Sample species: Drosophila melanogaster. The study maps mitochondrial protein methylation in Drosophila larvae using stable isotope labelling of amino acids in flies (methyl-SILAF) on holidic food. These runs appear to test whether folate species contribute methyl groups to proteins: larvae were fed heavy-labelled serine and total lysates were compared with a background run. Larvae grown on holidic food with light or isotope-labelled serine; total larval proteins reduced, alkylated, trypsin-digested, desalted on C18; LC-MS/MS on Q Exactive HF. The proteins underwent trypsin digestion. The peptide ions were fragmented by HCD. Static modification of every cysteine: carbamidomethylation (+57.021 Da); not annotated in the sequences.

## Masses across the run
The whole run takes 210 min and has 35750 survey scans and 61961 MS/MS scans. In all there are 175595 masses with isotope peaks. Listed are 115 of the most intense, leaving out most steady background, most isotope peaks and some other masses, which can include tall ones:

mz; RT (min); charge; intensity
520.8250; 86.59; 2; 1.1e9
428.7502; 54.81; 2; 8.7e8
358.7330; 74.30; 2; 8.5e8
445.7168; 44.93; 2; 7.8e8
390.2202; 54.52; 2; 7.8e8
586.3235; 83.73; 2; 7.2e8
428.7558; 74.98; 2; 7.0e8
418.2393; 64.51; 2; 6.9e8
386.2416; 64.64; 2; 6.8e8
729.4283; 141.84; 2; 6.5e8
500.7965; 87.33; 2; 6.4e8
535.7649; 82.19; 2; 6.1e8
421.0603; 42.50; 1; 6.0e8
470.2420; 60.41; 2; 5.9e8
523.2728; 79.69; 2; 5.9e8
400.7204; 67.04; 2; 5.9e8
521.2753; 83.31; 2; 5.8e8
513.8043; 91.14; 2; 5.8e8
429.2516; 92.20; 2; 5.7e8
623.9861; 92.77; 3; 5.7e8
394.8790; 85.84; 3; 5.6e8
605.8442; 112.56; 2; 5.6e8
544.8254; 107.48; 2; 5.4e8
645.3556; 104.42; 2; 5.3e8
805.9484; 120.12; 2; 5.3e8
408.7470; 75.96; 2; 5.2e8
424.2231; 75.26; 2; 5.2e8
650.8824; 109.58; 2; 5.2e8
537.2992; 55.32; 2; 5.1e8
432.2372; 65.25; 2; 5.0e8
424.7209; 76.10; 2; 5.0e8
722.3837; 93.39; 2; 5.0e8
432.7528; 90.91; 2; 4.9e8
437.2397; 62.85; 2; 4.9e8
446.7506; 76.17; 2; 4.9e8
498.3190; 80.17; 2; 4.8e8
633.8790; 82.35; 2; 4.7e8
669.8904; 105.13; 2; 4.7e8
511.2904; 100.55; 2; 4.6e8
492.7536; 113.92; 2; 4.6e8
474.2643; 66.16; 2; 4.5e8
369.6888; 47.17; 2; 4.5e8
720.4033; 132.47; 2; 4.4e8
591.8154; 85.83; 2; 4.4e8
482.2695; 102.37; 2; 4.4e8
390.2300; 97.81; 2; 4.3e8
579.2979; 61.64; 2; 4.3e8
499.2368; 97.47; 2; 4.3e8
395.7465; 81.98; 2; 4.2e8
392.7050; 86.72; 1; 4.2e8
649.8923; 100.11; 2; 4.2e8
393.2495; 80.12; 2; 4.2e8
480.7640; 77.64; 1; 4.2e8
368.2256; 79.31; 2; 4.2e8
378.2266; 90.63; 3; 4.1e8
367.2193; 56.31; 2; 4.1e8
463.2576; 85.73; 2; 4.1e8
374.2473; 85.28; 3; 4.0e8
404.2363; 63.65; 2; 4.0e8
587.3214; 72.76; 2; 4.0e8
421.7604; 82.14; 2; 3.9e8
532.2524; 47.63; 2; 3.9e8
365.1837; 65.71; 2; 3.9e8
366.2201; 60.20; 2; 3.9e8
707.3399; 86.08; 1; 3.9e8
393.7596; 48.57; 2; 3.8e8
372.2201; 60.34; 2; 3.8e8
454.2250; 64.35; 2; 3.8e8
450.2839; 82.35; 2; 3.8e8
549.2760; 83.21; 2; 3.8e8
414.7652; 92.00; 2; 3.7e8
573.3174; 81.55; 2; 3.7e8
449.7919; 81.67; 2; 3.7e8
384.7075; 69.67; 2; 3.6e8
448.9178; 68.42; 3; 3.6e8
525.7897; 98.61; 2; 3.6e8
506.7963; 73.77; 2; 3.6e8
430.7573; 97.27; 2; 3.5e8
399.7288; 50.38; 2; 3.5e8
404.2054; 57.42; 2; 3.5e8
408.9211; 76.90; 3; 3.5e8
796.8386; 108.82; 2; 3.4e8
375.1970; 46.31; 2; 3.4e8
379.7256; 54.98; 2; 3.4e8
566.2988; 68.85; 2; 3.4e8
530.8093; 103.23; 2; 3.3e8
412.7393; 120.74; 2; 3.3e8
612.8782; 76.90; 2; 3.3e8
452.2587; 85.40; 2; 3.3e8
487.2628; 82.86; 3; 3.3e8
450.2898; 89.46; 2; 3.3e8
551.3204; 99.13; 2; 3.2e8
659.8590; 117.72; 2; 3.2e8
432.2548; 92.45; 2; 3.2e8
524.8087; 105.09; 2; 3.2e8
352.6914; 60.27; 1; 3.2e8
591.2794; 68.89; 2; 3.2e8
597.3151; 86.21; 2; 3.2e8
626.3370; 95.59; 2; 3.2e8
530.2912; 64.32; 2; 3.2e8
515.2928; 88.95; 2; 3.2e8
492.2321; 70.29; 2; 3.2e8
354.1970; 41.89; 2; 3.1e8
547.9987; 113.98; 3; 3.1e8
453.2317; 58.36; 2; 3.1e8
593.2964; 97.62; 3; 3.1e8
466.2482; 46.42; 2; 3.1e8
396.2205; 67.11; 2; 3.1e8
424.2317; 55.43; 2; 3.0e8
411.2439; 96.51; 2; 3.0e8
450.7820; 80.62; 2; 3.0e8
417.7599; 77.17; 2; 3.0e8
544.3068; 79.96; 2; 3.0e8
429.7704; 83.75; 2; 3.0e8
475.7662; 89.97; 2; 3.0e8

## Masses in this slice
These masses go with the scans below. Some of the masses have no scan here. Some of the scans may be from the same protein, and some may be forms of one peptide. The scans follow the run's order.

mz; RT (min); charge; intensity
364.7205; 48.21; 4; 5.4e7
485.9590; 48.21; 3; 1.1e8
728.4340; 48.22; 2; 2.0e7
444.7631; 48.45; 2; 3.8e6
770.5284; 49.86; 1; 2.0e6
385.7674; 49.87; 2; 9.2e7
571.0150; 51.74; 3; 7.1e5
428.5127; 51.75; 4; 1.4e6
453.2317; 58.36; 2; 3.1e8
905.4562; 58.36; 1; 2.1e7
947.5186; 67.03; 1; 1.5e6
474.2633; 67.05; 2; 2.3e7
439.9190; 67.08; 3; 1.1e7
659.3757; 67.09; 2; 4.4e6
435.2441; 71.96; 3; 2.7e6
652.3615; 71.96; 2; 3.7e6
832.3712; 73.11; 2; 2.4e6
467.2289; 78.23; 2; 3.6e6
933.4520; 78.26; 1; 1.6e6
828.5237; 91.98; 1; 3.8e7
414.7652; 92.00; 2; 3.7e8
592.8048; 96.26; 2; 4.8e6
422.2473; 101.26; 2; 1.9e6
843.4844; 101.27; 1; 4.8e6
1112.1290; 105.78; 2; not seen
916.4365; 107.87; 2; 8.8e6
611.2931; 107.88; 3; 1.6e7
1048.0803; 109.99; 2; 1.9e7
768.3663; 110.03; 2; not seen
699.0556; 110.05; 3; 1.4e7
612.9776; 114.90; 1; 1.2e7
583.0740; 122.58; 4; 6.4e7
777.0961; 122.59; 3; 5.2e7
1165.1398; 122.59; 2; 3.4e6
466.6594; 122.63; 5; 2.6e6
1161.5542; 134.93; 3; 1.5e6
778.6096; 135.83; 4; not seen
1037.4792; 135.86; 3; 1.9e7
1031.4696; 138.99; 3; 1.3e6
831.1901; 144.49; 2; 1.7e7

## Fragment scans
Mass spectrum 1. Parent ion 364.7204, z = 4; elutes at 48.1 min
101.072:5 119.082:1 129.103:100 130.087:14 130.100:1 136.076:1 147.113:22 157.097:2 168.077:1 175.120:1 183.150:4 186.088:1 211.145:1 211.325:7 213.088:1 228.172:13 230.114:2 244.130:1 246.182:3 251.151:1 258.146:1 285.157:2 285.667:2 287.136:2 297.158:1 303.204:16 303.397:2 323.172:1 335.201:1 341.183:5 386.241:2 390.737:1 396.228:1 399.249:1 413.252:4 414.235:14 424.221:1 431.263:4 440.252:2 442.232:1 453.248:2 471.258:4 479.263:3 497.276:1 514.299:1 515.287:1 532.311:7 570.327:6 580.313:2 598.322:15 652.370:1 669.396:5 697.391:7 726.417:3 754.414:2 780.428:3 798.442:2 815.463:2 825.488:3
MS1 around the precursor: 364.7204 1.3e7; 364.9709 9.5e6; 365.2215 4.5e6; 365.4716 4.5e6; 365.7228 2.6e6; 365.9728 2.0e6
Sequence: VKPDKTGVVTQGVK (near certain)
Peak identities:
101.072 5 immonium Q
119.082 1 none
129.103 100 y1-H2O
130.087 14 y1-NH3
130.100 1 none
136.076 1 none
147.113 22 y1
157.097 2 none
168.077 1 none
175.120 1 none
183.150 4 none
186.088 1 none
211.145 1 b2-NH3
211.325 7 none
213.088 1 none
228.172 13 b2
230.114 2 none
244.130 1 none
246.182 3 y2
251.151 1 none
258.146 1 y5-NH3^2+
285.157 2 internal QGV
285.667 2 none
287.136 2 internal TQG
297.158 1 none
303.204 16 y3
303.397 2 none
323.172 1 none
335.201 1 b6^2+
341.183 5 internal KPD
386.241 2 internal KTGV
390.737 1 none
396.228 1 none
399.249 1 none
413.252 4 y4-H2O
414.235 14 y4-NH3
424.221 1 none
431.263 4 y4
440.252 2 b4
442.232 1 internal PDKT
453.248 2 none
471.258 4 none
479.263 3 none
497.276 1 none
514.299 1 y5-H2O
515.287 1 y5-NH3
532.311 7 y5
570.327 6 none
580.313 2 none
598.322 15 internal PDKTGV
652.370 1 b6-NH3
669.396 5 b6
697.391 7 none
726.417 3 b7
754.414 2 none
780.428 3 none
798.442 2 none
815.463 2 none
825.488 3 b8

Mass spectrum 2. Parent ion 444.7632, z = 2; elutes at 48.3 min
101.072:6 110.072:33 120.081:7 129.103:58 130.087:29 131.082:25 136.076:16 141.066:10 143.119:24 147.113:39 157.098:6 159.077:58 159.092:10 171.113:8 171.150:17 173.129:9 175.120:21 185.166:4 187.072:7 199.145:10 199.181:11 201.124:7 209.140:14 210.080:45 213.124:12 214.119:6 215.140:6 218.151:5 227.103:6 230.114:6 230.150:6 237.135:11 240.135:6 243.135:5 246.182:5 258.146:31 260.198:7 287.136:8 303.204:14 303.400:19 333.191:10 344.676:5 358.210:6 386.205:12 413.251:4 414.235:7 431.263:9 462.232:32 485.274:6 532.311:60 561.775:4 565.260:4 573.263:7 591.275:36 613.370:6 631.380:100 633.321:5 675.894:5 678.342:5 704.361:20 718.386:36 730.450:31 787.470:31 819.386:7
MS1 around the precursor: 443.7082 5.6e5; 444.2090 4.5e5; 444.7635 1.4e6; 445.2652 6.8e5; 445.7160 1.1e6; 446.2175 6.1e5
Relative to scan 1, this peptide measures about 567.34 Da lighter. Shared peaks include scan 1's y1, y2, y3, y4 and y5. Moved by the same mass: that scan's b7 to 159.077 (b2 here), b8 to 258.146 (b3 here).
Sequence: TGVVTQGVK (near certain)
Peak identities:
101.072 6 immonium Q
110.072 33 none
120.081 7 none
129.103 58 y1-H2O
130.087 29 y1-NH3
131.082 25 a2
136.076 16 none
141.066 10 b2-H2O
143.119 24 none
147.113 39 y1
157.098 6 internal GV
159.077 58 b2
159.092 10 none
171.113 8 none
171.150 17 internal VV-CO
173.129 9 internal VT-CO
175.120 21 none
185.166 4 none
187.072 7 none
199.145 10 internal VV
199.181 11 none
201.124 7 internal VT
209.140 14 none
210.080 45 none
213.124 12 none
214.119 6 none
215.140 6 none
218.151 5 none
227.103 6 none
230.114 6 internal TQ
230.150 6 a3
237.135 11 none
240.135 6 b3-H2O
243.135 5 none
246.182 5 y2
258.146 31 b3
260.198 7 none
287.136 8 internal TQG
303.204 14 y3
303.400 19 none
333.191 10 none
344.676 5 none
358.210 6 none
386.205 12 internal VTQG
413.251 4 y4-H2O
414.235 7 y4-NH3
431.263 9 y4
462.232 32 none
485.274 6 none
532.311 60 y5
561.775 4 none
565.260 4 none
573.263 7 none
591.275 36 none
613.370 6 y6-H2O
631.380 100 y6
633.321 5 none
675.894 5 none
678.342 5 none
704.361 20 none
718.386 36 none
730.450 31 y7
787.470 31 y8
819.386 7 none
Probably mixed in: ADLEETGR/2 at m/z 445.72, with y1 175.120, b2 187.072, y3 333.191, y4 462.232, y5 591.275, y6 704.361, y7 819.386

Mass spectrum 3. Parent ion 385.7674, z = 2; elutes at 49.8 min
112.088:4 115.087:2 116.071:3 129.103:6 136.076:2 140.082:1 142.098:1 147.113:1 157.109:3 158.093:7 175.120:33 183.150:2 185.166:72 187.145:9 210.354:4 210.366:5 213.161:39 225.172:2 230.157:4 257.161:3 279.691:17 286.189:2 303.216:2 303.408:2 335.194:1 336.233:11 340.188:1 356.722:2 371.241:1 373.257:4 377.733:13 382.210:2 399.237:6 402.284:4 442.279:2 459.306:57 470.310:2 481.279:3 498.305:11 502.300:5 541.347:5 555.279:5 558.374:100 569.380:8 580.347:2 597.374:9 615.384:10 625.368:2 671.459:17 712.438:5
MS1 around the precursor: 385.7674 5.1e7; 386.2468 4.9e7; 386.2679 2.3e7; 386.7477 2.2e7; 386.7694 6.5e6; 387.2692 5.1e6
Sequence: VLVGVKR (near certain)
Peak identities:
112.088 4 immonium R-NH3
115.087 2 none
116.071 3 none
129.103 6 none
136.076 2 none
140.082 1 none
142.098 1 none
147.113 1 none
157.109 3 y1-H2O
158.093 7 y1-NH3
175.120 33 y1
183.150 2 none
185.166 72 a2
187.145 9 none
210.354 4 none
210.366 5 none
213.161 39 b2
225.172 2 none
230.157 4 y4^2+
257.161 3 none
279.691 17 y5^2+
286.189 2 y2-NH3
303.216 2 y2
303.408 2 none
335.194 1 none
336.233 11 y6^2+
340.188 1 none
356.722 2 none
371.241 1 none
373.257 4 none
377.733 13 none
382.210 2 none
399.237 6 none
402.284 4 y3
442.279 2 y4-NH3
459.306 57 y4
470.310 2 none
481.279 3 none
498.305 11 none
502.300 5 none
541.347 5 y5-NH3
555.279 5 none
558.374 100 y5
569.380 8 none
580.347 2 none
597.374 9 none
615.384 10 none
625.368 2 none
671.459 17 y6
712.438 5 none

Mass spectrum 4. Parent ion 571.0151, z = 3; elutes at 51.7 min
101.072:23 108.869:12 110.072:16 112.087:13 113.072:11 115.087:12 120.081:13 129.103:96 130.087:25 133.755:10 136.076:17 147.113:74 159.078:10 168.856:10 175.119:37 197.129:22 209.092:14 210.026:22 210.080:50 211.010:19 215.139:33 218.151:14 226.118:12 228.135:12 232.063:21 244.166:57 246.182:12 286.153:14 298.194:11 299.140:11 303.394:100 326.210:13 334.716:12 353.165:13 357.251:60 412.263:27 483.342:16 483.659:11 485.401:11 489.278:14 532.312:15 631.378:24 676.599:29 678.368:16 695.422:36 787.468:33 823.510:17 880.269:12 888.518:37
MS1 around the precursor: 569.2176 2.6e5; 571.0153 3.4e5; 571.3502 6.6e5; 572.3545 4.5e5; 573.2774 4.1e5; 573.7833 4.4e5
Relative to scan 1, this peptide measures about 255.17 Da heavier. Shared peaks include that scan's y1, y2 and y5. Moved by the same mass: scan 1's b2 to 483.342 (b4 here), b4 to 695.422 (b6 here).
Sequence: VRVKPDKTGVVTQGVK (near certain)
Peak identities:
101.072 23 immonium Q
108.869 12 none
110.072 16 none
112.087 13 immonium R-NH3
113.072 11 none
115.087 12 none
120.081 13 none
129.103 96 y1-H2O
130.087 25 y1-NH3
133.755 10 none
136.076 17 none
147.113 74 y1
159.078 10 none
168.856 10 none
175.119 37 none
197.129 22 none
209.092 14 none
210.026 22 none
210.080 50 none
211.010 19 none
215.139 33 none
218.151 14 none
226.118 12 none
228.135 12 none
232.063 21 none
244.166 57 none
246.182 12 y2
286.153 14 none
298.194 11 none
299.140 11 none
303.394 100 none
326.210 13 none
334.716 12 none
353.165 13 none
357.251 60 none
412.263 27 b7^2+
483.342 16 b4
483.659 11 none
485.401 11 none
489.278 14 none
532.312 15 y5
631.378 24 y6
676.599 29 none
678.368 16 none
695.422 36 b6
787.468 33 y8
823.510 17 b7
880.269 12 none
888.518 37 y9

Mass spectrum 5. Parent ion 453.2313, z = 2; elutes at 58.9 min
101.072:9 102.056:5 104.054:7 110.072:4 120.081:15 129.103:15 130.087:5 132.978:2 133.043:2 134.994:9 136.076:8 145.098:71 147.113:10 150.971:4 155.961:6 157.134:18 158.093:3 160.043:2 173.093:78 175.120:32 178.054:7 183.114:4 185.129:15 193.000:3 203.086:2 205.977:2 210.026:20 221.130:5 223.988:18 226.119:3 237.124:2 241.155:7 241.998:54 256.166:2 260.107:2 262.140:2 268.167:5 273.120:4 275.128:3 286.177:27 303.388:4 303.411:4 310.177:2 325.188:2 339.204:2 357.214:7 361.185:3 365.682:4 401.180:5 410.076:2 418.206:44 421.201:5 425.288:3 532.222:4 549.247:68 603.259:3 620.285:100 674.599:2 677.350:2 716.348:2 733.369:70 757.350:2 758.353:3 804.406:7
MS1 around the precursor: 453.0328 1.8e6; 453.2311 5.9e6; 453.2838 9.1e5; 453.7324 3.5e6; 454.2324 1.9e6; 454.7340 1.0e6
Sequence: TALAMGADR (near certain)
Peak identities:
101.072 9 none
102.056 5 none
104.054 7 immonium M
110.072 4 none
120.081 15 none
129.103 15 none
130.087 5 none
132.978 2 none
133.043 2 none
134.994 9 none
136.076 8 none
145.098 71 a2
147.113 10 none
150.971 4 none
155.961 6 none
157.134 18 internal AL-CO
158.093 3 y1-NH3
160.043 2 none
173.093 78 b2
175.120 32 y1
178.054 7 none
183.114 4 none
185.129 15 internal AL
193.000 3 none
203.086 2 internal AM
205.977 2 none
210.026 20 none
221.130 5 none
223.988 18 none
226.119 3 none
237.124 2 none
241.155 7 none
241.998 54 none
256.166 2 internal ALA
260.107 2 internal AMG
262.140 2 none
268.167 5 b3-H2O
273.120 4 y2-NH3
275.128 3 y5^2+
286.177 27 b3
303.388 4 none
303.411 4 none
310.177 2 none
325.188 2 none
339.204 2 b4-H2O
357.214 7 b4
361.185 3 y3
365.682 4 none
401.180 5 y4-NH3
410.076 2 none
418.206 44 y4
421.201 5 none
425.288 3 none
532.222 4 y5-NH3
549.247 68 y5
603.259 3 y6-NH3
620.285 100 y6
674.599 2 none
677.350 2 none
716.348 2 y7-NH3
733.369 70 y7
757.350 2 none
758.353 3 none
804.406 7 y8

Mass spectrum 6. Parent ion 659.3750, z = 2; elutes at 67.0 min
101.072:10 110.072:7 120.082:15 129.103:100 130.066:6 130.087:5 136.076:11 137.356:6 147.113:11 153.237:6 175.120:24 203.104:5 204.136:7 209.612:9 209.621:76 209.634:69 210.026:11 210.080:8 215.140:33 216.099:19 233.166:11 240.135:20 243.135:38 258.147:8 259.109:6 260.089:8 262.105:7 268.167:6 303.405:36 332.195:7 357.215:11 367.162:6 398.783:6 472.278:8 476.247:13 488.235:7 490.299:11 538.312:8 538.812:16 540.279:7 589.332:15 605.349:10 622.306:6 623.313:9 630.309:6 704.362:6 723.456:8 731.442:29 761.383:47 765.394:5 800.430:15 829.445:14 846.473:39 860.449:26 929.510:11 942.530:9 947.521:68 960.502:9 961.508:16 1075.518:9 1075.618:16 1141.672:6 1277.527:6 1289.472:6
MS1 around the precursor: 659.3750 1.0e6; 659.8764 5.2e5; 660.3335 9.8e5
Sequence: IEKTDAGLTITR (near certain)
Peak identities:
101.072 10 none
110.072 7 none
120.082 15 none
129.103 100 none
130.066 6 none
130.087 5 none
136.076 11 none
137.356 6 none
147.113 11 none
153.237 6 none
175.120 24 y1
203.104 5 none
204.136 7 none
209.612 9 none
209.621 76 none
209.634 69 none
210.026 11 none
210.080 8 none
215.140 33 a2
216.099 19 none
233.166 11 none
240.135 20 none
243.135 38 b2
258.147 8 none
259.109 6 none
260.089 8 none
262.105 7 none
268.167 6 none
303.405 36 none
332.195 7 none
357.215 11 none
367.162 6 none
398.783 6 none
472.278 8 b4
476.247 13 none
488.235 7 none
490.299 11 y4
538.312 8 y10^2+
538.812 16 none
540.279 7 none
589.332 15 none
605.349 10 none
622.306 6 none
623.313 9 none
630.309 6 none
704.362 6 none
723.456 8 none
731.442 29 y7
761.383 47 none
765.394 5 none
800.430 15 none
829.445 14 y8-NH3
846.473 39 y8
860.449 26 none
929.510 11 none
942.530 9 none
947.521 68 y9
960.502 9 none
961.508 16 none
1075.518 9 none
1075.618 16 y10
1141.672 6 none
1277.527 6 none
1289.472 6 none

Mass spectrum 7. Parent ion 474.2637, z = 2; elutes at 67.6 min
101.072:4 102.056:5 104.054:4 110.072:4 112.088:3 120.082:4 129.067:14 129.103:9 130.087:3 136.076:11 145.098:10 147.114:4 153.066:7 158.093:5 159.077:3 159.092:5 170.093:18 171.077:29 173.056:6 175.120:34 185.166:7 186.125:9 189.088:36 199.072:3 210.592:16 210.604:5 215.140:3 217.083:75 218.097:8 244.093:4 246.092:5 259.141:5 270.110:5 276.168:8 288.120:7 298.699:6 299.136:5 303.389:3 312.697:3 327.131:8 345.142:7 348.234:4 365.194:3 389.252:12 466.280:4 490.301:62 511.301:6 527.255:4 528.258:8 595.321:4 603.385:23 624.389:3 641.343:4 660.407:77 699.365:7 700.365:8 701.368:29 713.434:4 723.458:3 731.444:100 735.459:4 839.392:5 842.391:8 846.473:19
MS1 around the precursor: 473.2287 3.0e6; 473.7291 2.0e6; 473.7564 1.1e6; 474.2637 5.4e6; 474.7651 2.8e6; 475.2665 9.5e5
Against scan 6, this peptide measures about 370.22 Da lighter. The peaks in common include that scan's y1, y4, y7 and y8.
Sequence: TDAGLTITR (near certain)
Peak identities:
101.072 4 internal AG-CO
102.056 5 none
104.054 4 none
110.072 4 none
112.088 3 immonium R-NH3
120.082 4 none
129.067 14 internal AG
129.103 9 none
130.087 3 none
136.076 11 none
145.098 10 none
147.114 4 none
153.066 7 none
158.093 5 y1-NH3
159.077 3 none
159.092 5 none
170.093 18 none
171.077 29 none
173.056 6 none
175.120 34 y1
185.166 7 none
186.125 9 none
189.088 36 a2
199.072 3 b2-H2O
210.592 16 none
210.604 5 none
215.140 3 internal LT
217.083 75 b2
218.097 8 none
244.093 4 internal DAG
246.092 5 none
259.141 5 y2-NH3
270.110 5 b3-H2O
276.168 8 y2
288.120 7 b3
298.699 6 none
299.136 5 none
303.389 3 none
312.697 3 none
327.131 8 b4-H2O
345.142 7 b4
348.234 4 none
365.194 3 none
389.252 12 y3
466.280 4 none
490.301 62 y4
511.301 6 none
527.255 4 none
528.258 8 none
595.321 4 none
603.385 23 y5
624.389 3 none
641.343 4 none
660.407 77 y6
699.365 7 none
700.365 8 none
701.368 29 none
713.434 4 y7-H2O
723.458 3 none
731.444 100 y7
735.459 4 none
839.392 5 none
842.391 8 none
846.473 19 y8

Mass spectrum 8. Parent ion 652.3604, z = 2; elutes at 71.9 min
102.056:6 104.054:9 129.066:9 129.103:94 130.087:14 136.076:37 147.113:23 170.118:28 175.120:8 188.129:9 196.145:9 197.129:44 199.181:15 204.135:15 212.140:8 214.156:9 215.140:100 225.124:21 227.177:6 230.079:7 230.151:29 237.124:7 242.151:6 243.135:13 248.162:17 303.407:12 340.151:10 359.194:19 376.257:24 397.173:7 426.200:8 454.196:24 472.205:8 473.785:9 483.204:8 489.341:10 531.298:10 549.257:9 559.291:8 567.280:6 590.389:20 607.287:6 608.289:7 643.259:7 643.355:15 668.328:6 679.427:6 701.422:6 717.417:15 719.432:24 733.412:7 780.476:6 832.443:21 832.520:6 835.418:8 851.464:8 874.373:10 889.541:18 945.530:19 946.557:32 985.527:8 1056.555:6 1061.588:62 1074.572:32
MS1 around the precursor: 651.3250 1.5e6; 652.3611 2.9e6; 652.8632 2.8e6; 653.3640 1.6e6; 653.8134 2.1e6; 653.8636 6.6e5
Sequence: EIDGGLETIKTK (near certain)
Peak identities:
102.056 6 a1
104.054 9 none
129.066 9 none
129.103 94 y1-H2O
130.087 14 y1-NH3
136.076 37 none
147.113 23 y1
170.118 28 none
175.120 8 none
188.129 9 none
196.145 9 none
197.129 44 none
199.181 15 none
204.135 15 none
212.140 8 none
214.156 9 none
215.140 100 a2
225.124 21 b2-H2O
227.177 6 none
230.079 7 internal DGG
230.151 29 y2-H2O
237.124 7 none
242.151 6 none
243.135 13 b2
248.162 17 y2
303.407 12 none
340.151 10 b3-H2O
359.194 19 none
376.257 24 y3
397.173 7 b4-H2O
426.200 8 none
454.196 24 b5-H2O
472.205 8 b5
473.785 9 y9^2+
483.204 8 none
489.341 10 y4
531.298 10 y10^2+
549.257 9 none
559.291 8 none
567.280 6 b6-H2O
590.389 20 y5
607.287 6 none
608.289 7 none
643.259 7 none
643.355 15 prec-H2O^2+
668.328 6 none
679.427 6 none
701.422 6 y6-H2O
717.417 15 none
719.432 24 y6
733.412 7 none
780.476 6 none
832.443 21 none
832.520 6 y7
835.418 8 none
851.464 8 none
874.373 10 none
889.541 18 y8
945.530 19 none
946.557 32 y9
985.527 8 none
1056.555 6 b10
1061.588 62 y10
1074.572 32 none

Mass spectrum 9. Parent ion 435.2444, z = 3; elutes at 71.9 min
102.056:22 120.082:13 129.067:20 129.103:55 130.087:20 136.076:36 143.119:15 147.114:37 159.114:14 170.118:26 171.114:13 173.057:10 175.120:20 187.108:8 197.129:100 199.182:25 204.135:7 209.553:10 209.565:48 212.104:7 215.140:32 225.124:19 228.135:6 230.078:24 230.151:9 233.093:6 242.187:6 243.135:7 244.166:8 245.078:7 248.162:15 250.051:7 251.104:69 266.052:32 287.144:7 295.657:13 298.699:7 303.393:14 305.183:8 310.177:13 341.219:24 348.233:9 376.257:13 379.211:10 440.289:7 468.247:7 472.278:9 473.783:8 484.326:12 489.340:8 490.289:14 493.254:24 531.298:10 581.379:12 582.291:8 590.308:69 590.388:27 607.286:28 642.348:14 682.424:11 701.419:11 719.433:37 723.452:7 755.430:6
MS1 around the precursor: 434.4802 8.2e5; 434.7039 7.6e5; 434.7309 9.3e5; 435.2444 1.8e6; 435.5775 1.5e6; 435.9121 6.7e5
Same neutral mass as scan 8, in a different charge state and at about the same time. Recurring here: that scan's y1, y2, y3, y4, y5, y6, y9^2+ and y10^2+.
Sequence: EIDGGLETIKTK (near certain)
Peak identities:
102.056 22 a1
120.082 13 none
129.067 20 none
129.103 55 y1-H2O
130.087 20 y1-NH3
136.076 36 none
143.119 15 none
147.114 37 y1
159.114 14 none
170.118 26 none
171.114 13 none
173.057 10 none
175.120 20 none
187.108 8 none
197.129 100 none
199.182 25 none
204.135 7 none
209.553 10 none
209.565 48 none
212.104 7 none
215.140 32 a2
225.124 19 b2-H2O
228.135 6 internal GGL
230.078 24 internal DGG
230.151 9 y2-H2O
233.093 6 none
242.187 6 none
243.135 7 b2
244.166 8 none
245.078 7 none
248.162 15 y2
250.051 7 none
251.104 69 none
266.052 32 none
287.144 7 none
295.657 13 none
298.699 7 none
303.393 14 none
305.183 8 none
310.177 13 none
341.219 24 none
348.233 9 none
376.257 13 y3
379.211 10 none
440.289 7 none
468.247 7 none
472.278 9 internal ETIK
473.783 8 y9^2+
484.326 12 none
489.340 8 y4
490.289 14 none
493.254 24 none
531.298 10 y10^2+
581.379 12 none
582.291 8 none
590.308 69 none
590.388 27 y5
607.286 28 none
642.348 14 none
682.424 11 none
701.419 11 y6-H2O
719.433 37 y6
723.452 7 none
755.430 6 none
Probably mixed in: SRFTDINYTGK/3 at m/z 434.56, with y2 204.135, y3 305.183, y4 468.247, y5 582.291, b5 607.286

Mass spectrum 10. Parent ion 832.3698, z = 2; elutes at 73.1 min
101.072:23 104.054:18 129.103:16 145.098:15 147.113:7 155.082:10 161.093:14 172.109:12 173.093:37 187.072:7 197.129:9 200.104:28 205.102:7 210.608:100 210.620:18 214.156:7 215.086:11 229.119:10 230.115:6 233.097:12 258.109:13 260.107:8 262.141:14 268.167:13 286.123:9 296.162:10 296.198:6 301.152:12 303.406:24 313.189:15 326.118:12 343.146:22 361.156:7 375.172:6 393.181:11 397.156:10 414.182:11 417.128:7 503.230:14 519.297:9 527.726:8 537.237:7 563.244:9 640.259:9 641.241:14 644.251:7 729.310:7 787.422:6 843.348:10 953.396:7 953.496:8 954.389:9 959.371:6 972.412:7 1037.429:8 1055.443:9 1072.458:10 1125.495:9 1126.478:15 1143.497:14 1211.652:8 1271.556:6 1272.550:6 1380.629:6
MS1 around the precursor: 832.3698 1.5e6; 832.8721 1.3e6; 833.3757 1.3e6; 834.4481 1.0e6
Sequence: QAIDDDANQTAQMTAA (near certain)
Peak identities:
101.072 23 a1
104.054 18 immonium M
129.103 16 none
145.098 15 none
147.113 7 none
155.082 10 none
161.093 14 y2
172.109 12 a2
173.093 37 none
187.072 7 none
197.129 9 none
200.104 28 b2
205.102 7 none
210.608 100 none
210.620 18 none
214.156 7 none
215.086 11 none
229.119 10 none
230.115 6 none
233.097 12 none
258.109 13 none
260.107 8 none
262.141 14 y3
268.167 13 none
286.123 9 none
296.162 10 b3-NH3
296.198 6 none
301.152 12 internal QTA
303.406 24 none
313.189 15 b3
326.118 12 none
343.146 22 internal QMT-H2O
361.156 7 internal QMT
375.172 6 y4-H2O
393.181 11 y4
397.156 10 none
414.182 11 none
417.128 7 internal DDDA
503.230 14 y5-H2O
519.297 9 none
527.726 8 none
537.237 7 none
563.244 9 none
640.259 9 b6-H2O
641.241 14 b6-NH3
644.251 7 none
729.310 7 b7
787.422 6 none
843.348 10 b8
953.396 7 b9-H2O
953.496 8 none
954.389 9 b9-NH3
959.371 6 none
972.412 7 none
1037.429 8 none
1055.443 9 none
1072.458 10 b10
1125.495 9 b11-H2O
1126.478 15 b11-NH3
1143.497 14 b11
1211.652 8 none
1271.556 6 b12
1272.550 6 b12 isotope
1380.629 6 none

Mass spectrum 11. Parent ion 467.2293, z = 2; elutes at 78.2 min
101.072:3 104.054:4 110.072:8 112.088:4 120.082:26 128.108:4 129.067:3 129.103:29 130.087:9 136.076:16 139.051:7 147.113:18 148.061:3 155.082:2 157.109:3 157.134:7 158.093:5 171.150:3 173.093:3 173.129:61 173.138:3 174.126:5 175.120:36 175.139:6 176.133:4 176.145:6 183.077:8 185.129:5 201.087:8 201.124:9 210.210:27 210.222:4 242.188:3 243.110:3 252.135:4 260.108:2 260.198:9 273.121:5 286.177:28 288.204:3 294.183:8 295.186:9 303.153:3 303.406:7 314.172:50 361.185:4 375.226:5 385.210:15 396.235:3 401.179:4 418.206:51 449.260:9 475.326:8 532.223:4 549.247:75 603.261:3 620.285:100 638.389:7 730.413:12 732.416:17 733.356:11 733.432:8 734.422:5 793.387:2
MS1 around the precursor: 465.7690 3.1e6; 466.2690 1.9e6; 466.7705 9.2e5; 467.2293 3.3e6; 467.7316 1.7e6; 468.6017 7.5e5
Compared with scan 5, this peptide measures about 28.00 Da heavier. Shared peaks include scan 5's y1, y3, y4, y5 and y6. Moved by the same mass: that scan's b2 to 201.087, b3 to 314.172, b4 to 385.210.
Sequence: [Formyl]-TALAMGADR (very likely)
Peak identities:
101.072 3 internal GA-CO
104.054 4 immonium M
110.072 8 none
112.088 4 immonium R-NH3
120.082 26 none
128.108 4 none
129.067 3 internal GA
129.103 29 none
130.087 9 none
136.076 16 none
139.051 7 none
147.113 18 none
148.061 3 none
155.082 2 none
157.109 3 y1-H2O
157.134 7 internal AL-CO
158.093 5 y1-NH3
171.150 3 none
173.093 3 a2
173.129 61 none
173.138 3 none
174.126 5 none
175.120 36 y1
175.139 6 none
176.133 4 none
176.145 6 none
183.077 8 b2-H2O
185.129 5 internal AL
201.087 8 b2
201.124 9 none
210.210 27 none
210.222 4 none
242.188 3 none
243.110 3 none
252.135 4 none
260.108 2 internal AMG
260.198 9 none
273.121 5 y2-NH3
286.177 28 a3
288.204 3 none
294.183 8 none
295.186 9 none
303.153 3 none
303.406 7 none
314.172 50 b3
361.185 4 y3
375.226 5 none
385.210 15 b4
396.235 3 none
401.179 4 y4-NH3
418.206 51 y4
449.260 9 none
475.326 8 none
532.223 4 y5-NH3
549.247 75 y5
603.261 3 y6-NH3
620.285 100 y6
638.389 7 none
730.413 12 none
732.416 17 none
733.356 11 none
733.432 8 none
734.422 5 none
793.387 2 none

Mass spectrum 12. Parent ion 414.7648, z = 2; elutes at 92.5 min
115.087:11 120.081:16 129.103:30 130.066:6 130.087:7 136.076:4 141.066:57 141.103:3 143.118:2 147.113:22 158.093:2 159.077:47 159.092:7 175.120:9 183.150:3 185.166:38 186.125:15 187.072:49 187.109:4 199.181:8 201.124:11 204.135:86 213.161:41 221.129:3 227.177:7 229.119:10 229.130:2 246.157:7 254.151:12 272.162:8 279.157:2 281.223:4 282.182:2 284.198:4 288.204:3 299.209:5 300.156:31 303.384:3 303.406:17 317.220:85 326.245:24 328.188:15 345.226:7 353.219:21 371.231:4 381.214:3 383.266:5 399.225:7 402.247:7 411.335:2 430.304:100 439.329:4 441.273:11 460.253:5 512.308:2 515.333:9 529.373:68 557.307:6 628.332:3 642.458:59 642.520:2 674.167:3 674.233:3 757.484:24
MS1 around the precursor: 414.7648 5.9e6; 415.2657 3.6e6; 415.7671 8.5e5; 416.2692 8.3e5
Sequence: ADLVILGK (near certain)
Peak identities:
115.087 11 none
120.081 16 none
129.103 30 y1-H2O
130.066 6 none
130.087 7 y1-NH3
136.076 4 none
141.066 57 none
141.103 3 none
143.118 2 none
147.113 22 y1
158.093 2 none
159.077 47 a2
159.092 7 none
175.120 9 none
183.150 3 none
185.166 38 internal LV-CO
186.125 15 y2-H2O
187.072 49 b2
187.109 4 y2-NH3
199.181 8 internal IL-CO
201.124 11 internal DL-CO
204.135 86 y2
213.161 41 internal LV
221.129 3 none
227.177 7 internal IL
229.119 10 internal DL
229.130 2 none
246.157 7 none
254.151 12 none
272.162 8 a3
279.157 2 none
281.223 4 none
282.182 2 none
284.198 4 internal ILG
288.204 3 none
299.209 5 y3-H2O
300.156 31 b3
303.384 3 none
303.406 17 none
317.220 85 y3
326.245 24 internal LVI
328.188 15 internal DLV
345.226 7 none
353.219 21 none
371.231 4 a4
381.214 3 b4-H2O
383.266 5 internal VILG
399.225 7 b4
402.247 7 none
411.335 2 none
430.304 100 y4
439.329 4 internal LVIL
441.273 11 internal DLVI
460.253 5 none
512.308 2 b5
515.333 9 none
529.373 68 y5
557.307 6 none
628.332 3 none
642.458 59 y6
642.520 2 none
674.167 3 none
674.233 3 none
757.484 24 y7

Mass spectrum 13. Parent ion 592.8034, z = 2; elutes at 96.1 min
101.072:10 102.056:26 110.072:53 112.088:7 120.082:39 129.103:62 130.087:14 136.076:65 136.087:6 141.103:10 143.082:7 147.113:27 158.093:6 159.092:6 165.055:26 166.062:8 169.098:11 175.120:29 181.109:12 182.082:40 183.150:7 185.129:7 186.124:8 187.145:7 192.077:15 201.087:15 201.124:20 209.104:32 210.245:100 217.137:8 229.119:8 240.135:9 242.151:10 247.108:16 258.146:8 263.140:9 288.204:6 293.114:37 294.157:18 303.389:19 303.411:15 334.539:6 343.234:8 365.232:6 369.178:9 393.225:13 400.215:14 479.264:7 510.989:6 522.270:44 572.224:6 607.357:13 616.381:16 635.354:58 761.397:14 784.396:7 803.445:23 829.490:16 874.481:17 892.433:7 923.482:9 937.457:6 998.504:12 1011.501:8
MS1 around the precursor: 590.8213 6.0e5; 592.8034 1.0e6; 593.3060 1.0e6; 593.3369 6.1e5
Sequence: GVHVEIPAAEY (near certain)
Peak identities:
101.072 10 none
102.056 26 immonium E
110.072 53 immonium H
112.088 7 none
120.082 39 none
129.103 62 a2
130.087 14 none
136.076 65 immonium Y
136.087 6 none
141.103 10 none
143.082 7 none
147.113 27 none
158.093 6 none
159.092 6 none
165.055 26 none
166.062 8 none
169.098 11 none
175.120 29 none
181.109 12 none
182.082 40 y1
183.150 7 none
185.129 7 none
186.124 8 none
187.145 7 none
192.077 15 none
201.087 15 none
201.124 20 none
209.104 32 none
210.245 100 none
217.137 8 none
229.119 8 none
240.135 9 internal PAA
242.151 10 none
247.108 16 none
258.146 8 none
263.140 9 none
288.204 6 none
293.114 37 y2-H2O
294.157 18 b3
303.389 19 none
303.411 15 none
334.539 6 none
343.234 8 none
365.232 6 a4
369.178 9 internal PAAE
393.225 13 b4
400.215 14 none
479.264 7 internal HVEI
510.989 6 none
522.270 44 b5
572.224 6 none
607.357 13 a6
616.381 16 none
635.354 58 b6
761.397 14 none
784.396 7 none
803.445 23 b8
829.490 16 none
874.481 17 b9
892.433 7 none
923.482 9 none
937.457 6 none
998.504 12 none
1011.501 8 none

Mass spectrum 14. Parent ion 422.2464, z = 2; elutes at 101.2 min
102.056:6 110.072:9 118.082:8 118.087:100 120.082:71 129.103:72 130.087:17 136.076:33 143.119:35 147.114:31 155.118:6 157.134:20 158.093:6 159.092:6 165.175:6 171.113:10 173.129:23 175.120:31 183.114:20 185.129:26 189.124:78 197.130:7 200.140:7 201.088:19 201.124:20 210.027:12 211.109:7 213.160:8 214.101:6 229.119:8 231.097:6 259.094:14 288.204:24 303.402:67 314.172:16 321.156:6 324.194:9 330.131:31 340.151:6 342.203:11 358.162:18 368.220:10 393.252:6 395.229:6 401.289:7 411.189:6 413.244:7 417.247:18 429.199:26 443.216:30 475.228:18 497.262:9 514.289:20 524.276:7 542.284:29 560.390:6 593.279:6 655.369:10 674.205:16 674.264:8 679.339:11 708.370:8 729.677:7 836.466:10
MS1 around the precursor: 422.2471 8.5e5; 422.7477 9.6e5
Sequence: LAEEVIAV (near certain)
Peak identities:
102.056 6 immonium E
110.072 9 none
118.082 8 none
118.087 100 y1
120.082 71 none
129.103 72 none
130.087 17 none
136.076 33 none
143.119 35 none
147.114 31 none
155.118 6 none
157.134 20 a2
158.093 6 none
159.092 6 none
165.175 6 none
171.113 10 y2-H2O
173.129 23 none
175.120 31 none
183.114 20 none
185.129 26 b2
189.124 78 y2
197.130 7 none
200.140 7 none
201.088 19 none
201.124 20 none
210.027 12 none
211.109 7 none
213.160 8 none
214.101 6 none
229.119 8 none
231.097 6 none
259.094 14 none
288.204 24 none
303.402 67 none
314.172 16 b3
321.156 6 none
324.194 9 internal EVI-H2O
330.131 31 internal AEE
340.151 6 internal EEV-H2O
342.203 11 internal EVI
358.162 18 internal EEV
368.220 10 none
393.252 6 none
395.229 6 none
401.289 7 none
411.189 6 none
413.244 7 prec-H2O^2+
417.247 18 none
429.199 26 internal AEEV
443.216 30 b4
475.228 18 none
497.262 9 none
514.289 20 a5
524.276 7 b5-H2O
542.284 29 b5
560.390 6 none
593.279 6 none
655.369 10 b6
674.205 16 none
674.264 8 none
679.339 11 none
708.370 8 none
729.677 7 none
836.466 10 none

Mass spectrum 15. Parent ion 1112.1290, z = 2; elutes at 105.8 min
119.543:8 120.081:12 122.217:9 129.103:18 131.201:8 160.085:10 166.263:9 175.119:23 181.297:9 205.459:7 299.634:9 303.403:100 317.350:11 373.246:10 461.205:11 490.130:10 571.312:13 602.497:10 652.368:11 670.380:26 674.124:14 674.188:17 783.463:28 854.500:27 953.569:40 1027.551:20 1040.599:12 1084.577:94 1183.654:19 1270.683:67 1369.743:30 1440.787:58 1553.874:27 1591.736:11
Sequence: KLAEEVIAVSVGPAQSQEVIR (very likely)
Peak identities:
119.543 8 none
120.081 12 none
122.217 9 none
129.103 18 none
131.201 8 none
160.085 10 none
166.263 9 none
175.119 23 y1
181.297 9 none
205.459 7 none
299.634 9 none
303.403 100 none
317.350 11 none
373.246 10 none
461.205 11 none
490.130 10 none
571.312 13 b5
602.497 10 none
652.368 11 b6-H2O
670.380 26 b6
674.124 14 none
674.188 17 none
783.463 28 b7
854.500 27 b8
953.569 40 b9
1027.551 20 y9
1040.599 12 b10
1084.577 94 y10
1183.654 19 y11
1270.683 67 y12
1369.743 30 y13
1440.787 58 y14
1553.874 27 y15
1591.736 11 none

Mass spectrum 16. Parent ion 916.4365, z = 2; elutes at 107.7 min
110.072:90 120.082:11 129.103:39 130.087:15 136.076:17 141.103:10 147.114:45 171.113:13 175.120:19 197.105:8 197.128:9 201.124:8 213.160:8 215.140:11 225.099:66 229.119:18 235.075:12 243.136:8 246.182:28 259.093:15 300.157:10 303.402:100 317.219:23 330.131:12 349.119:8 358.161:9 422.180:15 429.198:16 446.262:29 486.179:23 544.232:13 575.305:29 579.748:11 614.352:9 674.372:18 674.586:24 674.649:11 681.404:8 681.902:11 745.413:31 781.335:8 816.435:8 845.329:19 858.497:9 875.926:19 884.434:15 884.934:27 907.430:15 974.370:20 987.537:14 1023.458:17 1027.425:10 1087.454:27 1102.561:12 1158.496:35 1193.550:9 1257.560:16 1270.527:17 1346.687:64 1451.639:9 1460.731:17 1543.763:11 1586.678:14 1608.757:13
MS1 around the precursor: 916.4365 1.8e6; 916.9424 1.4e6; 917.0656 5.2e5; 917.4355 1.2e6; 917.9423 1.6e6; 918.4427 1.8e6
Sequence: HSM[Oxidation]NPFDEIAVEEAVK (near certain)
Peak identities:
110.072 90 immonium H
120.082 11 immonium F
129.103 39 y1-H2O
130.087 15 y1-NH3
136.076 17 none
141.103 10 none
147.114 45 y1
171.113 13 internal AV
175.120 19 none
197.105 8 a2
197.128 9 none
201.124 8 internal VE-CO
213.160 8 none
215.140 11 internal EI-CO
225.099 66 b2
229.119 18 internal VE
235.075 12 internal SM[Oxidation]
243.136 8 internal EI
246.182 28 y2
259.093 15 internal EE
300.157 10 internal AVE
303.402 100 none
317.219 23 y3
330.131 12 internal EEA
349.119 8 internal SM[Oxidation]N
358.161 9 internal DEI
422.180 15 b4-CH4SO
429.198 16 internal DEIA
446.262 29 y4
486.179 23 b4
544.232 13 b9^2+
575.305 29 y5
579.748 11 b10^2+
614.352 9 none
674.372 18 y6
674.586 24 none
674.649 11 none
681.404 8 none
681.902 11 none
745.413 31 y7
781.335 8 none
816.435 8 none
845.329 19 b7
858.497 9 y8
875.926 19 none
884.434 15 prec-CH4SO^2+
884.934 27 prec-CH4SO^2+ isotope
907.430 15 prec-H2O^2+
974.370 20 b8
987.537 14 y9
1023.458 17 b9-CH4SO
1027.425 10 none
1087.454 27 b9
1102.561 12 y10
1158.496 35 b10
1193.550 9 none
1257.560 16 b11
1270.527 17 none
1346.687 64 y12
1451.639 9 b13-CH4SO
1460.731 17 y13
1543.763 11 y14-CH4SO
1586.678 14 b14
1608.757 13 none

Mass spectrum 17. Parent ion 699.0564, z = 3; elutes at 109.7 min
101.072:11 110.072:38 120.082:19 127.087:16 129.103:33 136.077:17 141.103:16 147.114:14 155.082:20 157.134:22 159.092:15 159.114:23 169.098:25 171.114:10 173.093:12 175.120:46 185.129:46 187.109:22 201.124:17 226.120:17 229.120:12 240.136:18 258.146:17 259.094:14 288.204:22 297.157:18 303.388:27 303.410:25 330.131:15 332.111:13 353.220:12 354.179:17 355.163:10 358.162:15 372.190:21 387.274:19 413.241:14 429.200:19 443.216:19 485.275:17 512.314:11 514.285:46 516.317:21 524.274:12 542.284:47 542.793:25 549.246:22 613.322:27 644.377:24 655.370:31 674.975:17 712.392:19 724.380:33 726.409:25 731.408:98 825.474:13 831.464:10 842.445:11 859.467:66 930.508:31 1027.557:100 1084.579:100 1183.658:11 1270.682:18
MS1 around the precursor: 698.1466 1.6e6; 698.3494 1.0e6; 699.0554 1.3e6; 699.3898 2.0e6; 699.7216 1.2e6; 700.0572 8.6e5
Relative to scan 15, this peptide measures about 128.10 Da lighter. Recurring here: scan 15's y1, y9, y10, y11 and y12. Moved by the same mass: scan 15's b5 to 443.216 (b4 here), b6 to 542.284 (b5 here), b7 to 655.370 (b6 here), b8 to 726.409 (b7 here), b9 to 825.474 (b8 here).
Sequence: LAEEVIAVSVGPAQSQEVIR (near certain)
Peak identities:
101.072 11 immonium Q
110.072 38 none
120.082 19 none
127.087 16 internal GP-CO
129.103 33 none
136.077 17 none
141.103 16 internal PA-CO
147.114 14 none
155.082 20 internal GP
157.134 22 a2
159.092 15 none
159.114 23 internal VS-CO
169.098 25 internal PA
171.114 10 internal AV
173.093 12 none
175.120 46 y1
185.129 46 b2
187.109 22 internal VS
201.124 17 internal EV-CO
226.120 17 internal GPA
229.120 12 internal EV
240.136 18 internal AVS-H2O
258.146 17 internal AVS
259.094 14 internal EE
288.204 22 y2
297.157 18 internal PAQ
303.388 27 none
303.410 25 none
330.131 15 internal AEE
332.111 13 none
353.220 12 none
354.179 17 internal GPAQ
355.163 10 none
358.162 15 internal EEV
372.190 21 none
387.274 19 y3
413.241 14 internal EVIA
429.200 19 internal AEEV
443.216 19 b4
485.275 17 none
512.314 11 none
514.285 46 y9^2+
516.317 21 y4
524.274 12 b5-H2O
542.284 47 b5
542.793 25 y10^2+
549.246 22 none
613.322 27 none
644.377 24 y5
655.370 31 b6
674.975 17 none
712.392 19 none
724.380 33 none
726.409 25 b7
731.408 98 y6
825.474 13 b8
831.464 10 none
842.445 11 y7-NH3
859.467 66 y7
930.508 31 y8
1027.557 100 y9
1084.579 100 y10
1183.658 11 y11
1270.682 18 y12

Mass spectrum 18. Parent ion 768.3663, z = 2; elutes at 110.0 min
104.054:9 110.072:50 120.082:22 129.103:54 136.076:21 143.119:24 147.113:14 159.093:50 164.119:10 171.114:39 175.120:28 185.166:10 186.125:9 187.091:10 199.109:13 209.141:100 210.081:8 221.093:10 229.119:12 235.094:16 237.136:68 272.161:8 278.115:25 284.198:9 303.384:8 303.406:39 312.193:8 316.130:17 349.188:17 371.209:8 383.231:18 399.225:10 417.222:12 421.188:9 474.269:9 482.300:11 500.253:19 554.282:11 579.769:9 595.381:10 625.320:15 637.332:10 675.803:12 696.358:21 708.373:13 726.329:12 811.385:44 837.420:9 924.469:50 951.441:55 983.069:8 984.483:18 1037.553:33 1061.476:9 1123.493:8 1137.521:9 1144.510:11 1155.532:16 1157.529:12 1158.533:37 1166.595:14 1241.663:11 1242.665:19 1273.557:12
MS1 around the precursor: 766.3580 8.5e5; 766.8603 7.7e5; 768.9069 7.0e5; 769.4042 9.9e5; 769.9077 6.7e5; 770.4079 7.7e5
Sequence: AVLDWPQGTFCNK (very likely)
Peak identities:
104.054 9 none
110.072 50 none
120.082 22 immonium F
129.103 54 y1-H2O
136.076 21 none
143.119 24 a2
147.113 14 y1
159.093 50 immonium W
164.119 10 none
171.114 39 b2
175.120 28 none
185.166 10 none
186.125 9 none
187.091 10 none
199.109 13 none
209.141 100 none
210.081 8 none
221.093 10 none
229.119 12 none
235.094 16 none
237.136 68 none
272.161 8 none
278.115 25 none
284.198 9 b3
303.384 8 none
303.406 39 none
312.193 8 none
316.130 17 none
349.188 17 none
371.209 8 none
383.231 18 none
399.225 10 b4
417.222 12 none
421.188 9 y3
474.269 9 none
482.300 11 none
500.253 19 none
554.282 11 none
579.769 9 none
595.381 10 none
625.320 15 none
637.332 10 none
675.803 12 none
696.358 21 none
708.373 13 none
726.329 12 y6
811.385 44 none
837.420 9 none
924.469 50 none
951.441 55 y8
983.069 8 none
984.483 18 none
1037.553 33 none
1061.476 9 none
1123.493 8 none
1137.521 9 y9
1144.510 11 none
1155.532 16 none
1157.529 12 none
1158.533 37 none
1166.595 14 none
1241.663 11 none
1242.665 19 none
1273.557 12 none

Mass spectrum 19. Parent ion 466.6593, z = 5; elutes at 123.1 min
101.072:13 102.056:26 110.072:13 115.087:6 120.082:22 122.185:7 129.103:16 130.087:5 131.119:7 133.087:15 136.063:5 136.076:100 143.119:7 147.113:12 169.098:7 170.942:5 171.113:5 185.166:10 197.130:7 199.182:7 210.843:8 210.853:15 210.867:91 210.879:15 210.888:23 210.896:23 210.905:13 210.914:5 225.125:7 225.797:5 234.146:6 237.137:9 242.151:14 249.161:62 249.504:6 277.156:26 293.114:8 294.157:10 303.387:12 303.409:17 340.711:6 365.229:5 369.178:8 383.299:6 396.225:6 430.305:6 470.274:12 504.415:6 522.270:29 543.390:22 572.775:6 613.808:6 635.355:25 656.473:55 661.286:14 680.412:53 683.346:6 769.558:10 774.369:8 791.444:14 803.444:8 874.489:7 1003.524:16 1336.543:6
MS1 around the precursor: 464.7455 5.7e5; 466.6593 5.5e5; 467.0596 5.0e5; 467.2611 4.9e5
Relative to scan 13, this peptide measures about 1144.67 Da heavier. The peaks in common include scan 13's b3, b5, b6, b8 and b9.
Sequence: GVHVEIPAAEYELLQPIHVSK (near certain)
Peak identities:
101.072 13 immonium Q
102.056 26 immonium E
110.072 13 immonium H
115.087 6 none
120.082 22 none
122.185 7 none
129.103 16 a2
130.087 5 y1-NH3
131.119 7 none
133.087 15 none
136.063 5 none
136.076 100 immonium Y
143.119 7 none
147.113 12 y1
169.098 7 none
170.942 5 none
171.113 5 none
185.166 10 none
197.130 7 none
199.182 7 none
210.843 8 none
210.853 15 none
210.867 91 none
210.879 15 none
210.888 23 none
210.896 23 none
210.905 13 none
210.914 5 none
225.125 7 none
225.797 5 none
234.146 6 y2
237.137 9 none
242.151 14 none
249.161 62 none
249.504 6 none
277.156 26 none
293.114 8 none
294.157 10 b3
303.387 12 none
303.409 17 none
340.711 6 y6^2+
365.229 5 none
369.178 8 internal PAAE
383.299 6 none
396.225 6 y7-NH3^2+
430.305 6 none
470.274 12 y4
504.415 6 none
522.270 29 b5
543.390 22 none
572.775 6 none
613.808 6 none
635.355 25 b6
656.473 55 none
661.286 14 internal PAAEYE
680.412 53 y6
683.346 6 none
769.558 10 none
774.369 8 none
791.444 14 y7-NH3
803.444 8 b8
874.489 7 b9
1003.524 16 b10
1336.543 6 none

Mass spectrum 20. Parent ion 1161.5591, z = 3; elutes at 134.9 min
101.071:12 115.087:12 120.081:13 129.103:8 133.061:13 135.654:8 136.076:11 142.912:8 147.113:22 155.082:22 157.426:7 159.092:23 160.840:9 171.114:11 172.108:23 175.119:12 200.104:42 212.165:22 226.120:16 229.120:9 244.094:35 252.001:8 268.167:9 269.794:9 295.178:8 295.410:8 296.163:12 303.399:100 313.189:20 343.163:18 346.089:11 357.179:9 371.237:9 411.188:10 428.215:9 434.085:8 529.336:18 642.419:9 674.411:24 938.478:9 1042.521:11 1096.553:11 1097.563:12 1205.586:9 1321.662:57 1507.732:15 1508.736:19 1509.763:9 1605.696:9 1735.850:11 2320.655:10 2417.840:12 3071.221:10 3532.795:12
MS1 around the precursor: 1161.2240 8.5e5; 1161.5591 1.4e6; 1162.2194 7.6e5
Sequence: QAIDDDANQTAQMTAAVLDWPQGTFCNKIEK at M+3 (very likely)
Peak identities:
101.071 12 a1
115.087 12 none
120.081 13 immonium F
129.103 8 y1-H2O
133.061 13 none
135.654 8 none
136.076 11 none
142.912 8 none
147.113 22 y1
155.082 22 none
157.426 7 none
159.092 23 immonium W
160.840 9 none
171.114 11 none
172.108 23 a2
175.119 12 none
200.104 42 b2
212.165 22 none
226.120 16 none
229.120 9 none
244.094 35 none
252.001 8 none
268.167 9 none
269.794 9 none
295.178 8 b3-H2O
295.410 8 none
296.163 12 b3-NH3
303.399 100 none
313.189 20 b3
343.163 18 none
346.089 11 internal DDD
357.179 9 none
371.237 9 none
411.188 10 b4-NH3
428.215 9 b4
434.085 8 none
529.336 18 none
642.419 9 none
674.411 24 none
938.478 9 y7
1042.521 11 none
1096.553 11 y9
1097.563 12 y9 isotope
1205.586 9 none
1321.662 57 y11
1507.732 15 y12
1508.736 19 y12 isotope
1509.763 9 none
1605.696 9 none
1735.850 11 y14
2320.655 10 none
2417.840 12 none
3071.221 10 none
3532.795 12 none

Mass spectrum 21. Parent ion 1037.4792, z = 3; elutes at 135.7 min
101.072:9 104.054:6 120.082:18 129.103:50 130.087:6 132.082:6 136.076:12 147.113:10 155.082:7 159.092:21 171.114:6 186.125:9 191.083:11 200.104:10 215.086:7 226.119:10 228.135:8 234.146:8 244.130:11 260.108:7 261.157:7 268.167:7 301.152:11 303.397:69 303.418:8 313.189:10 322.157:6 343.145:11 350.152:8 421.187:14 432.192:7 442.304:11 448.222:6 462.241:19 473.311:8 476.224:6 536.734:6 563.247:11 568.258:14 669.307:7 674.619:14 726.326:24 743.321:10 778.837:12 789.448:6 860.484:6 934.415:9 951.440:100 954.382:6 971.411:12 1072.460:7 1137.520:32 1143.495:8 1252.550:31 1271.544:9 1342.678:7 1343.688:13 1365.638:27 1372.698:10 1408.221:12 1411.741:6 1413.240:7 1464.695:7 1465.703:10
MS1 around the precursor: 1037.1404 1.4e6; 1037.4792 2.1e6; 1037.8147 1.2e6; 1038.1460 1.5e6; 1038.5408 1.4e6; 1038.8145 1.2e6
Sequence: QAIDDDANQTAQMTAAVLDWPQGTFCNK at M+1 (near certain)
Peak identities:
101.072 9 a1
104.054 6 immonium M
120.082 18 immonium F
129.103 50 y1-H2O
130.087 6 y1-NH3
132.082 6 none
136.076 12 none
147.113 10 y1
155.082 7 none
159.092 21 immonium W
171.114 6 internal AV
186.125 9 none
191.083 11 none
200.104 10 b2
215.086 7 none
226.119 10 internal PQ
228.135 8 none
234.146 8 none
244.130 11 y2-NH3
260.108 7 internal QM
261.157 7 y2
268.167 7 none
301.152 11 internal QTA
303.397 69 none
303.418 8 none
313.189 10 b3
322.157 6 none
343.145 11 none
350.152 8 none
421.187 14 y3
432.192 7 internal TAQM
442.304 11 none
448.222 6 none
462.241 19 none
473.311 8 none
476.224 6 y8^2+
536.734 6 none
563.247 11 none
568.258 14 y4
669.307 7 y5
674.619 14 none
726.326 24 y6
743.321 10 none
778.837 12 none
789.448 6 none
860.484 6 none
934.415 9 y8-NH3
951.440 100 y8
954.382 6 b9-NH3
971.411 12 b9
1072.460 7 b10
1137.520 32 y9
1143.495 8 b11
1252.550 31 y10
1271.544 9 b12
1342.678 7 none
1343.688 13 none
1365.638 27 y11
1372.698 10 none
1408.221 12 none
1411.741 6 none
1413.240 7 none
1464.695 7 y12
1465.703 10 y12 isotope

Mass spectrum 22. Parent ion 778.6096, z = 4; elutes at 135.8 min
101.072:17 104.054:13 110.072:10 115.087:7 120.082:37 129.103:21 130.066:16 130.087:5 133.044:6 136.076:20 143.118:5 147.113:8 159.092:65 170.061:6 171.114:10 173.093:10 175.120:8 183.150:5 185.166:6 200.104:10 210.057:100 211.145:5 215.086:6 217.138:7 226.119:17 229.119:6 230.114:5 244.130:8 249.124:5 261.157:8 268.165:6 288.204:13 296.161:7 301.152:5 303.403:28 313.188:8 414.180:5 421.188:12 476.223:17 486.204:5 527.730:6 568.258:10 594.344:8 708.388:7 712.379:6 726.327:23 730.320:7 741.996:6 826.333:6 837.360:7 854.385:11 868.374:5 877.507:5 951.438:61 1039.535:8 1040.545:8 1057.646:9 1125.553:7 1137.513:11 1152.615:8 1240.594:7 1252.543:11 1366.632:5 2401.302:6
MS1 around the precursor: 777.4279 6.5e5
Sequence: QAIDDDANQTAQMTAAVLDWPQGTFCNK at M+2 (likely)
Peak identities:
101.072 17 a1
104.054 13 immonium M
110.072 10 none
115.087 7 none
120.082 37 immonium F
129.103 21 y1-H2O
130.066 16 none
130.087 5 y1-NH3
133.044 6 immonium C(cam)
136.076 20 none
143.118 5 internal AV-CO
147.113 8 y1
159.092 65 immonium W
170.061 6 none
171.114 10 internal AV
173.093 10 internal TA
175.120 8 none
183.150 5 none
185.166 6 none
200.104 10 b2
210.057 100 none
211.145 5 none
215.086 6 none
217.138 7 none
226.119 17 internal PQ
229.119 6 internal ID
230.114 5 internal QT
244.130 8 y2-NH3
249.124 5 internal TF
261.157 8 y2
268.165 6 none
288.204 13 none
296.161 7 b3-NH3
301.152 5 internal QTA
303.403 28 none
313.188 8 b3
414.180 5 none
421.188 12 y3
476.223 17 y8^2+
486.204 5 none
527.730 6 none
568.258 10 y4
594.344 8 none
708.388 7 none
712.379 6 none
726.327 23 y6
730.320 7 none
741.996 6 none
826.333 6 none
837.360 7 y7-NH3
854.385 11 y7
868.374 5 none
877.507 5 none
951.438 61 y8
1039.535 8 none
1040.545 8 none
1057.646 9 none
1125.553 7 none
1137.513 11 y9
1152.615 8 none
1240.594 7 none
1252.543 11 y10
1366.632 5 none
2401.302 6 none

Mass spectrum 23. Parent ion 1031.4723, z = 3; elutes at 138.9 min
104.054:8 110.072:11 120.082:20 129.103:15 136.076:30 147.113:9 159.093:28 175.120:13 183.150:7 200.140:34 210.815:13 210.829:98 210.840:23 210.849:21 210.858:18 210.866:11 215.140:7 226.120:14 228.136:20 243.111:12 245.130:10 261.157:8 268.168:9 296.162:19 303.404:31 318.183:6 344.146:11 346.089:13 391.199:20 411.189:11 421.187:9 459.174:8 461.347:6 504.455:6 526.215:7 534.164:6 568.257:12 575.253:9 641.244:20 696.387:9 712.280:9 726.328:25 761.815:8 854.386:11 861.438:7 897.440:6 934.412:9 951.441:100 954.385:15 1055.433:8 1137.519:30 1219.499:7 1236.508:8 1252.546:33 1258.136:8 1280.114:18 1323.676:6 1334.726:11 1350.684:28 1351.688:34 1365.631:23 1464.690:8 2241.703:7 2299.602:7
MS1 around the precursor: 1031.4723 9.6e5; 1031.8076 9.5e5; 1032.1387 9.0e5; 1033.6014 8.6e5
Relative to scan 18, the neutral mass is about 1556.68 Da heavier. Shared peaks include that scan's y1, y3, y6, y8 and y9.
Sequence: [Gln->pyro-Glu]-QAIDDDANQTAQMTAAVLDWPQGTFCNK (near certain)
Peak identities:
104.054 8 immonium M
110.072 11 none
120.082 20 immonium F
129.103 15 y1-H2O
136.076 30 none
147.113 9 y1
159.093 28 immonium W
175.120 13 none
183.150 7 none
200.140 34 none
210.815 13 none
210.829 98 none
210.840 23 none
210.849 21 none
210.858 18 none
210.866 11 none
215.140 7 none
226.120 14 internal PQ
228.136 20 none
243.111 12 internal NQ
245.130 10 none
261.157 8 y2
268.168 9 a3
296.162 19 b3
303.404 31 none
318.183 6 none
344.146 11 internal IDD
346.089 13 internal DDD
391.199 20 none
411.189 11 b4
421.187 9 y3
459.174 8 internal IDDD
461.347 6 none
504.455 6 none
526.215 7 b5
534.164 6 none
568.257 12 y4
575.253 9 none
641.244 20 b6
696.387 9 none
712.280 9 b7
726.328 25 y6
761.815 8 none
854.386 11 y7
861.438 7 none
897.440 6 none
934.412 9 y8-NH3
951.441 100 y8
954.385 15 b9
1055.433 8 b10
1137.519 30 y9
1219.499 7 none
1236.508 8 b12-H2O
1252.546 33 y10
1258.136 8 none
1280.114 18 none
1323.676 6 none
1334.726 11 none
1350.684 28 none
1351.688 34 none
1365.631 23 y11
1464.690 8 y12
2241.703 7 none
2299.602 7 none

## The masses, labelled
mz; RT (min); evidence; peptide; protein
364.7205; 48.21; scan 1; VKPDKTGVVTQGVK; Etfb
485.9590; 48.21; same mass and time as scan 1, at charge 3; VKPDKTGVVTQGVK; Etfb
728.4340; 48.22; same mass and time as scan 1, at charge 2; VKPDKTGVVTQGVK; Etfb
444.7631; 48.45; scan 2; TGVVTQGVK; Etfb
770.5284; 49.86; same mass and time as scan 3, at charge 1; VLVGVKR; Etfb
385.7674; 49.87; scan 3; VLVGVKR; Etfb
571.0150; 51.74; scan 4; VRVKPDKTGVVTQGVK; Etfb
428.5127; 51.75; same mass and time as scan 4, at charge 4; VRVKPDKTGVVTQGVK; Etfb
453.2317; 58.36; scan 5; TALAMGADR; Etfb
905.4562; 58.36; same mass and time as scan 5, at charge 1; TALAMGADR; Etfb
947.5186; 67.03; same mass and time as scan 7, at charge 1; TDAGLTITR; Etfb
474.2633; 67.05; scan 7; TDAGLTITR; Etfb
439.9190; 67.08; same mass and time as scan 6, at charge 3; IEKTDAGLTITR; Etfb
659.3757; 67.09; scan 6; IEKTDAGLTITR; Etfb
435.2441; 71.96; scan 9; EIDGGLETIKTK; Etfb
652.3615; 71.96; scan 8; EIDGGLETIKTK; Etfb
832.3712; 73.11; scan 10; QAIDDDANQTAQMTAA; Etfb
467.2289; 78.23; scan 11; [Formyl]-TALAMGADR; Etfb
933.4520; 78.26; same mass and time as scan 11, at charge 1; [Formyl]-TALAMGADR; Etfb
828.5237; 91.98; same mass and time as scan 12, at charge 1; ADLVILGK; Etfb
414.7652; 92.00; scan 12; ADLVILGK; Etfb
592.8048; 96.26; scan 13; GVHVEIPAAEY; Etfb
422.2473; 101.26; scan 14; LAEEVIAV; Etfb
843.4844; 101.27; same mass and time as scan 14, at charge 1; LAEEVIAV; Etfb
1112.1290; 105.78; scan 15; KLAEEVIAVSVGPAQSQEVIR; Etfb
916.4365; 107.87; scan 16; HSM[Oxidation]NPFDEIAVEEAVK; Etfb
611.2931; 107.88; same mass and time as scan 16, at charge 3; HSM[Oxidation]NPFDEIAVEEAVK; Etfb
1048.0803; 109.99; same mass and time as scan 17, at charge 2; LAEEVIAVSVGPAQSQEVIR; Etfb
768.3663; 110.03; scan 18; AVLDWPQGTFCNK; Etfb
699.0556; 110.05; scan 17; LAEEVIAVSVGPAQSQEVIR; Etfb
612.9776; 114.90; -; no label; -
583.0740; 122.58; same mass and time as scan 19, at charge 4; GVHVEIPAAEYELLQPIHVSK; Etfb
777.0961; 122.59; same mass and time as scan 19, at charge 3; GVHVEIPAAEYELLQPIHVSK; Etfb
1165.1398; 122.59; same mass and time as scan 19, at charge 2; GVHVEIPAAEYELLQPIHVSK; Etfb
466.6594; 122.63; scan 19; GVHVEIPAAEYELLQPIHVSK; Etfb
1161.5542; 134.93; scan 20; QAIDDDANQTAQMTAAVLDWPQGTFCNKIEK at M+3; Etfb
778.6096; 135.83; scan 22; QAIDDDANQTAQMTAAVLDWPQGTFCNK at M+2 (uncertain); Etfb, if the peptide is right
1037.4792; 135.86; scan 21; QAIDDDANQTAQMTAAVLDWPQGTFCNK at M+1; Etfb
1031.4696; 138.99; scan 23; [Gln->pyro-Glu]-QAIDDDANQTAQMTAAVLDWPQGTFCNK; Etfb
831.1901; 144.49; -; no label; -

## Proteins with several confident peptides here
- Scans 1, 2, 3, 4, 5, 6, 7, 8, 9, 10, 11, 12, 13, 14, 15, 16, 17, 18, 19, 20, 21 and 23: 19 peptides of Electron transfer flavoprotein subunit beta (Etfb, Q8MR58). These scans cover residues 5-11, 19-50, 55-105 and 116-175 of its 254 residues. Scan 22 may belong here too.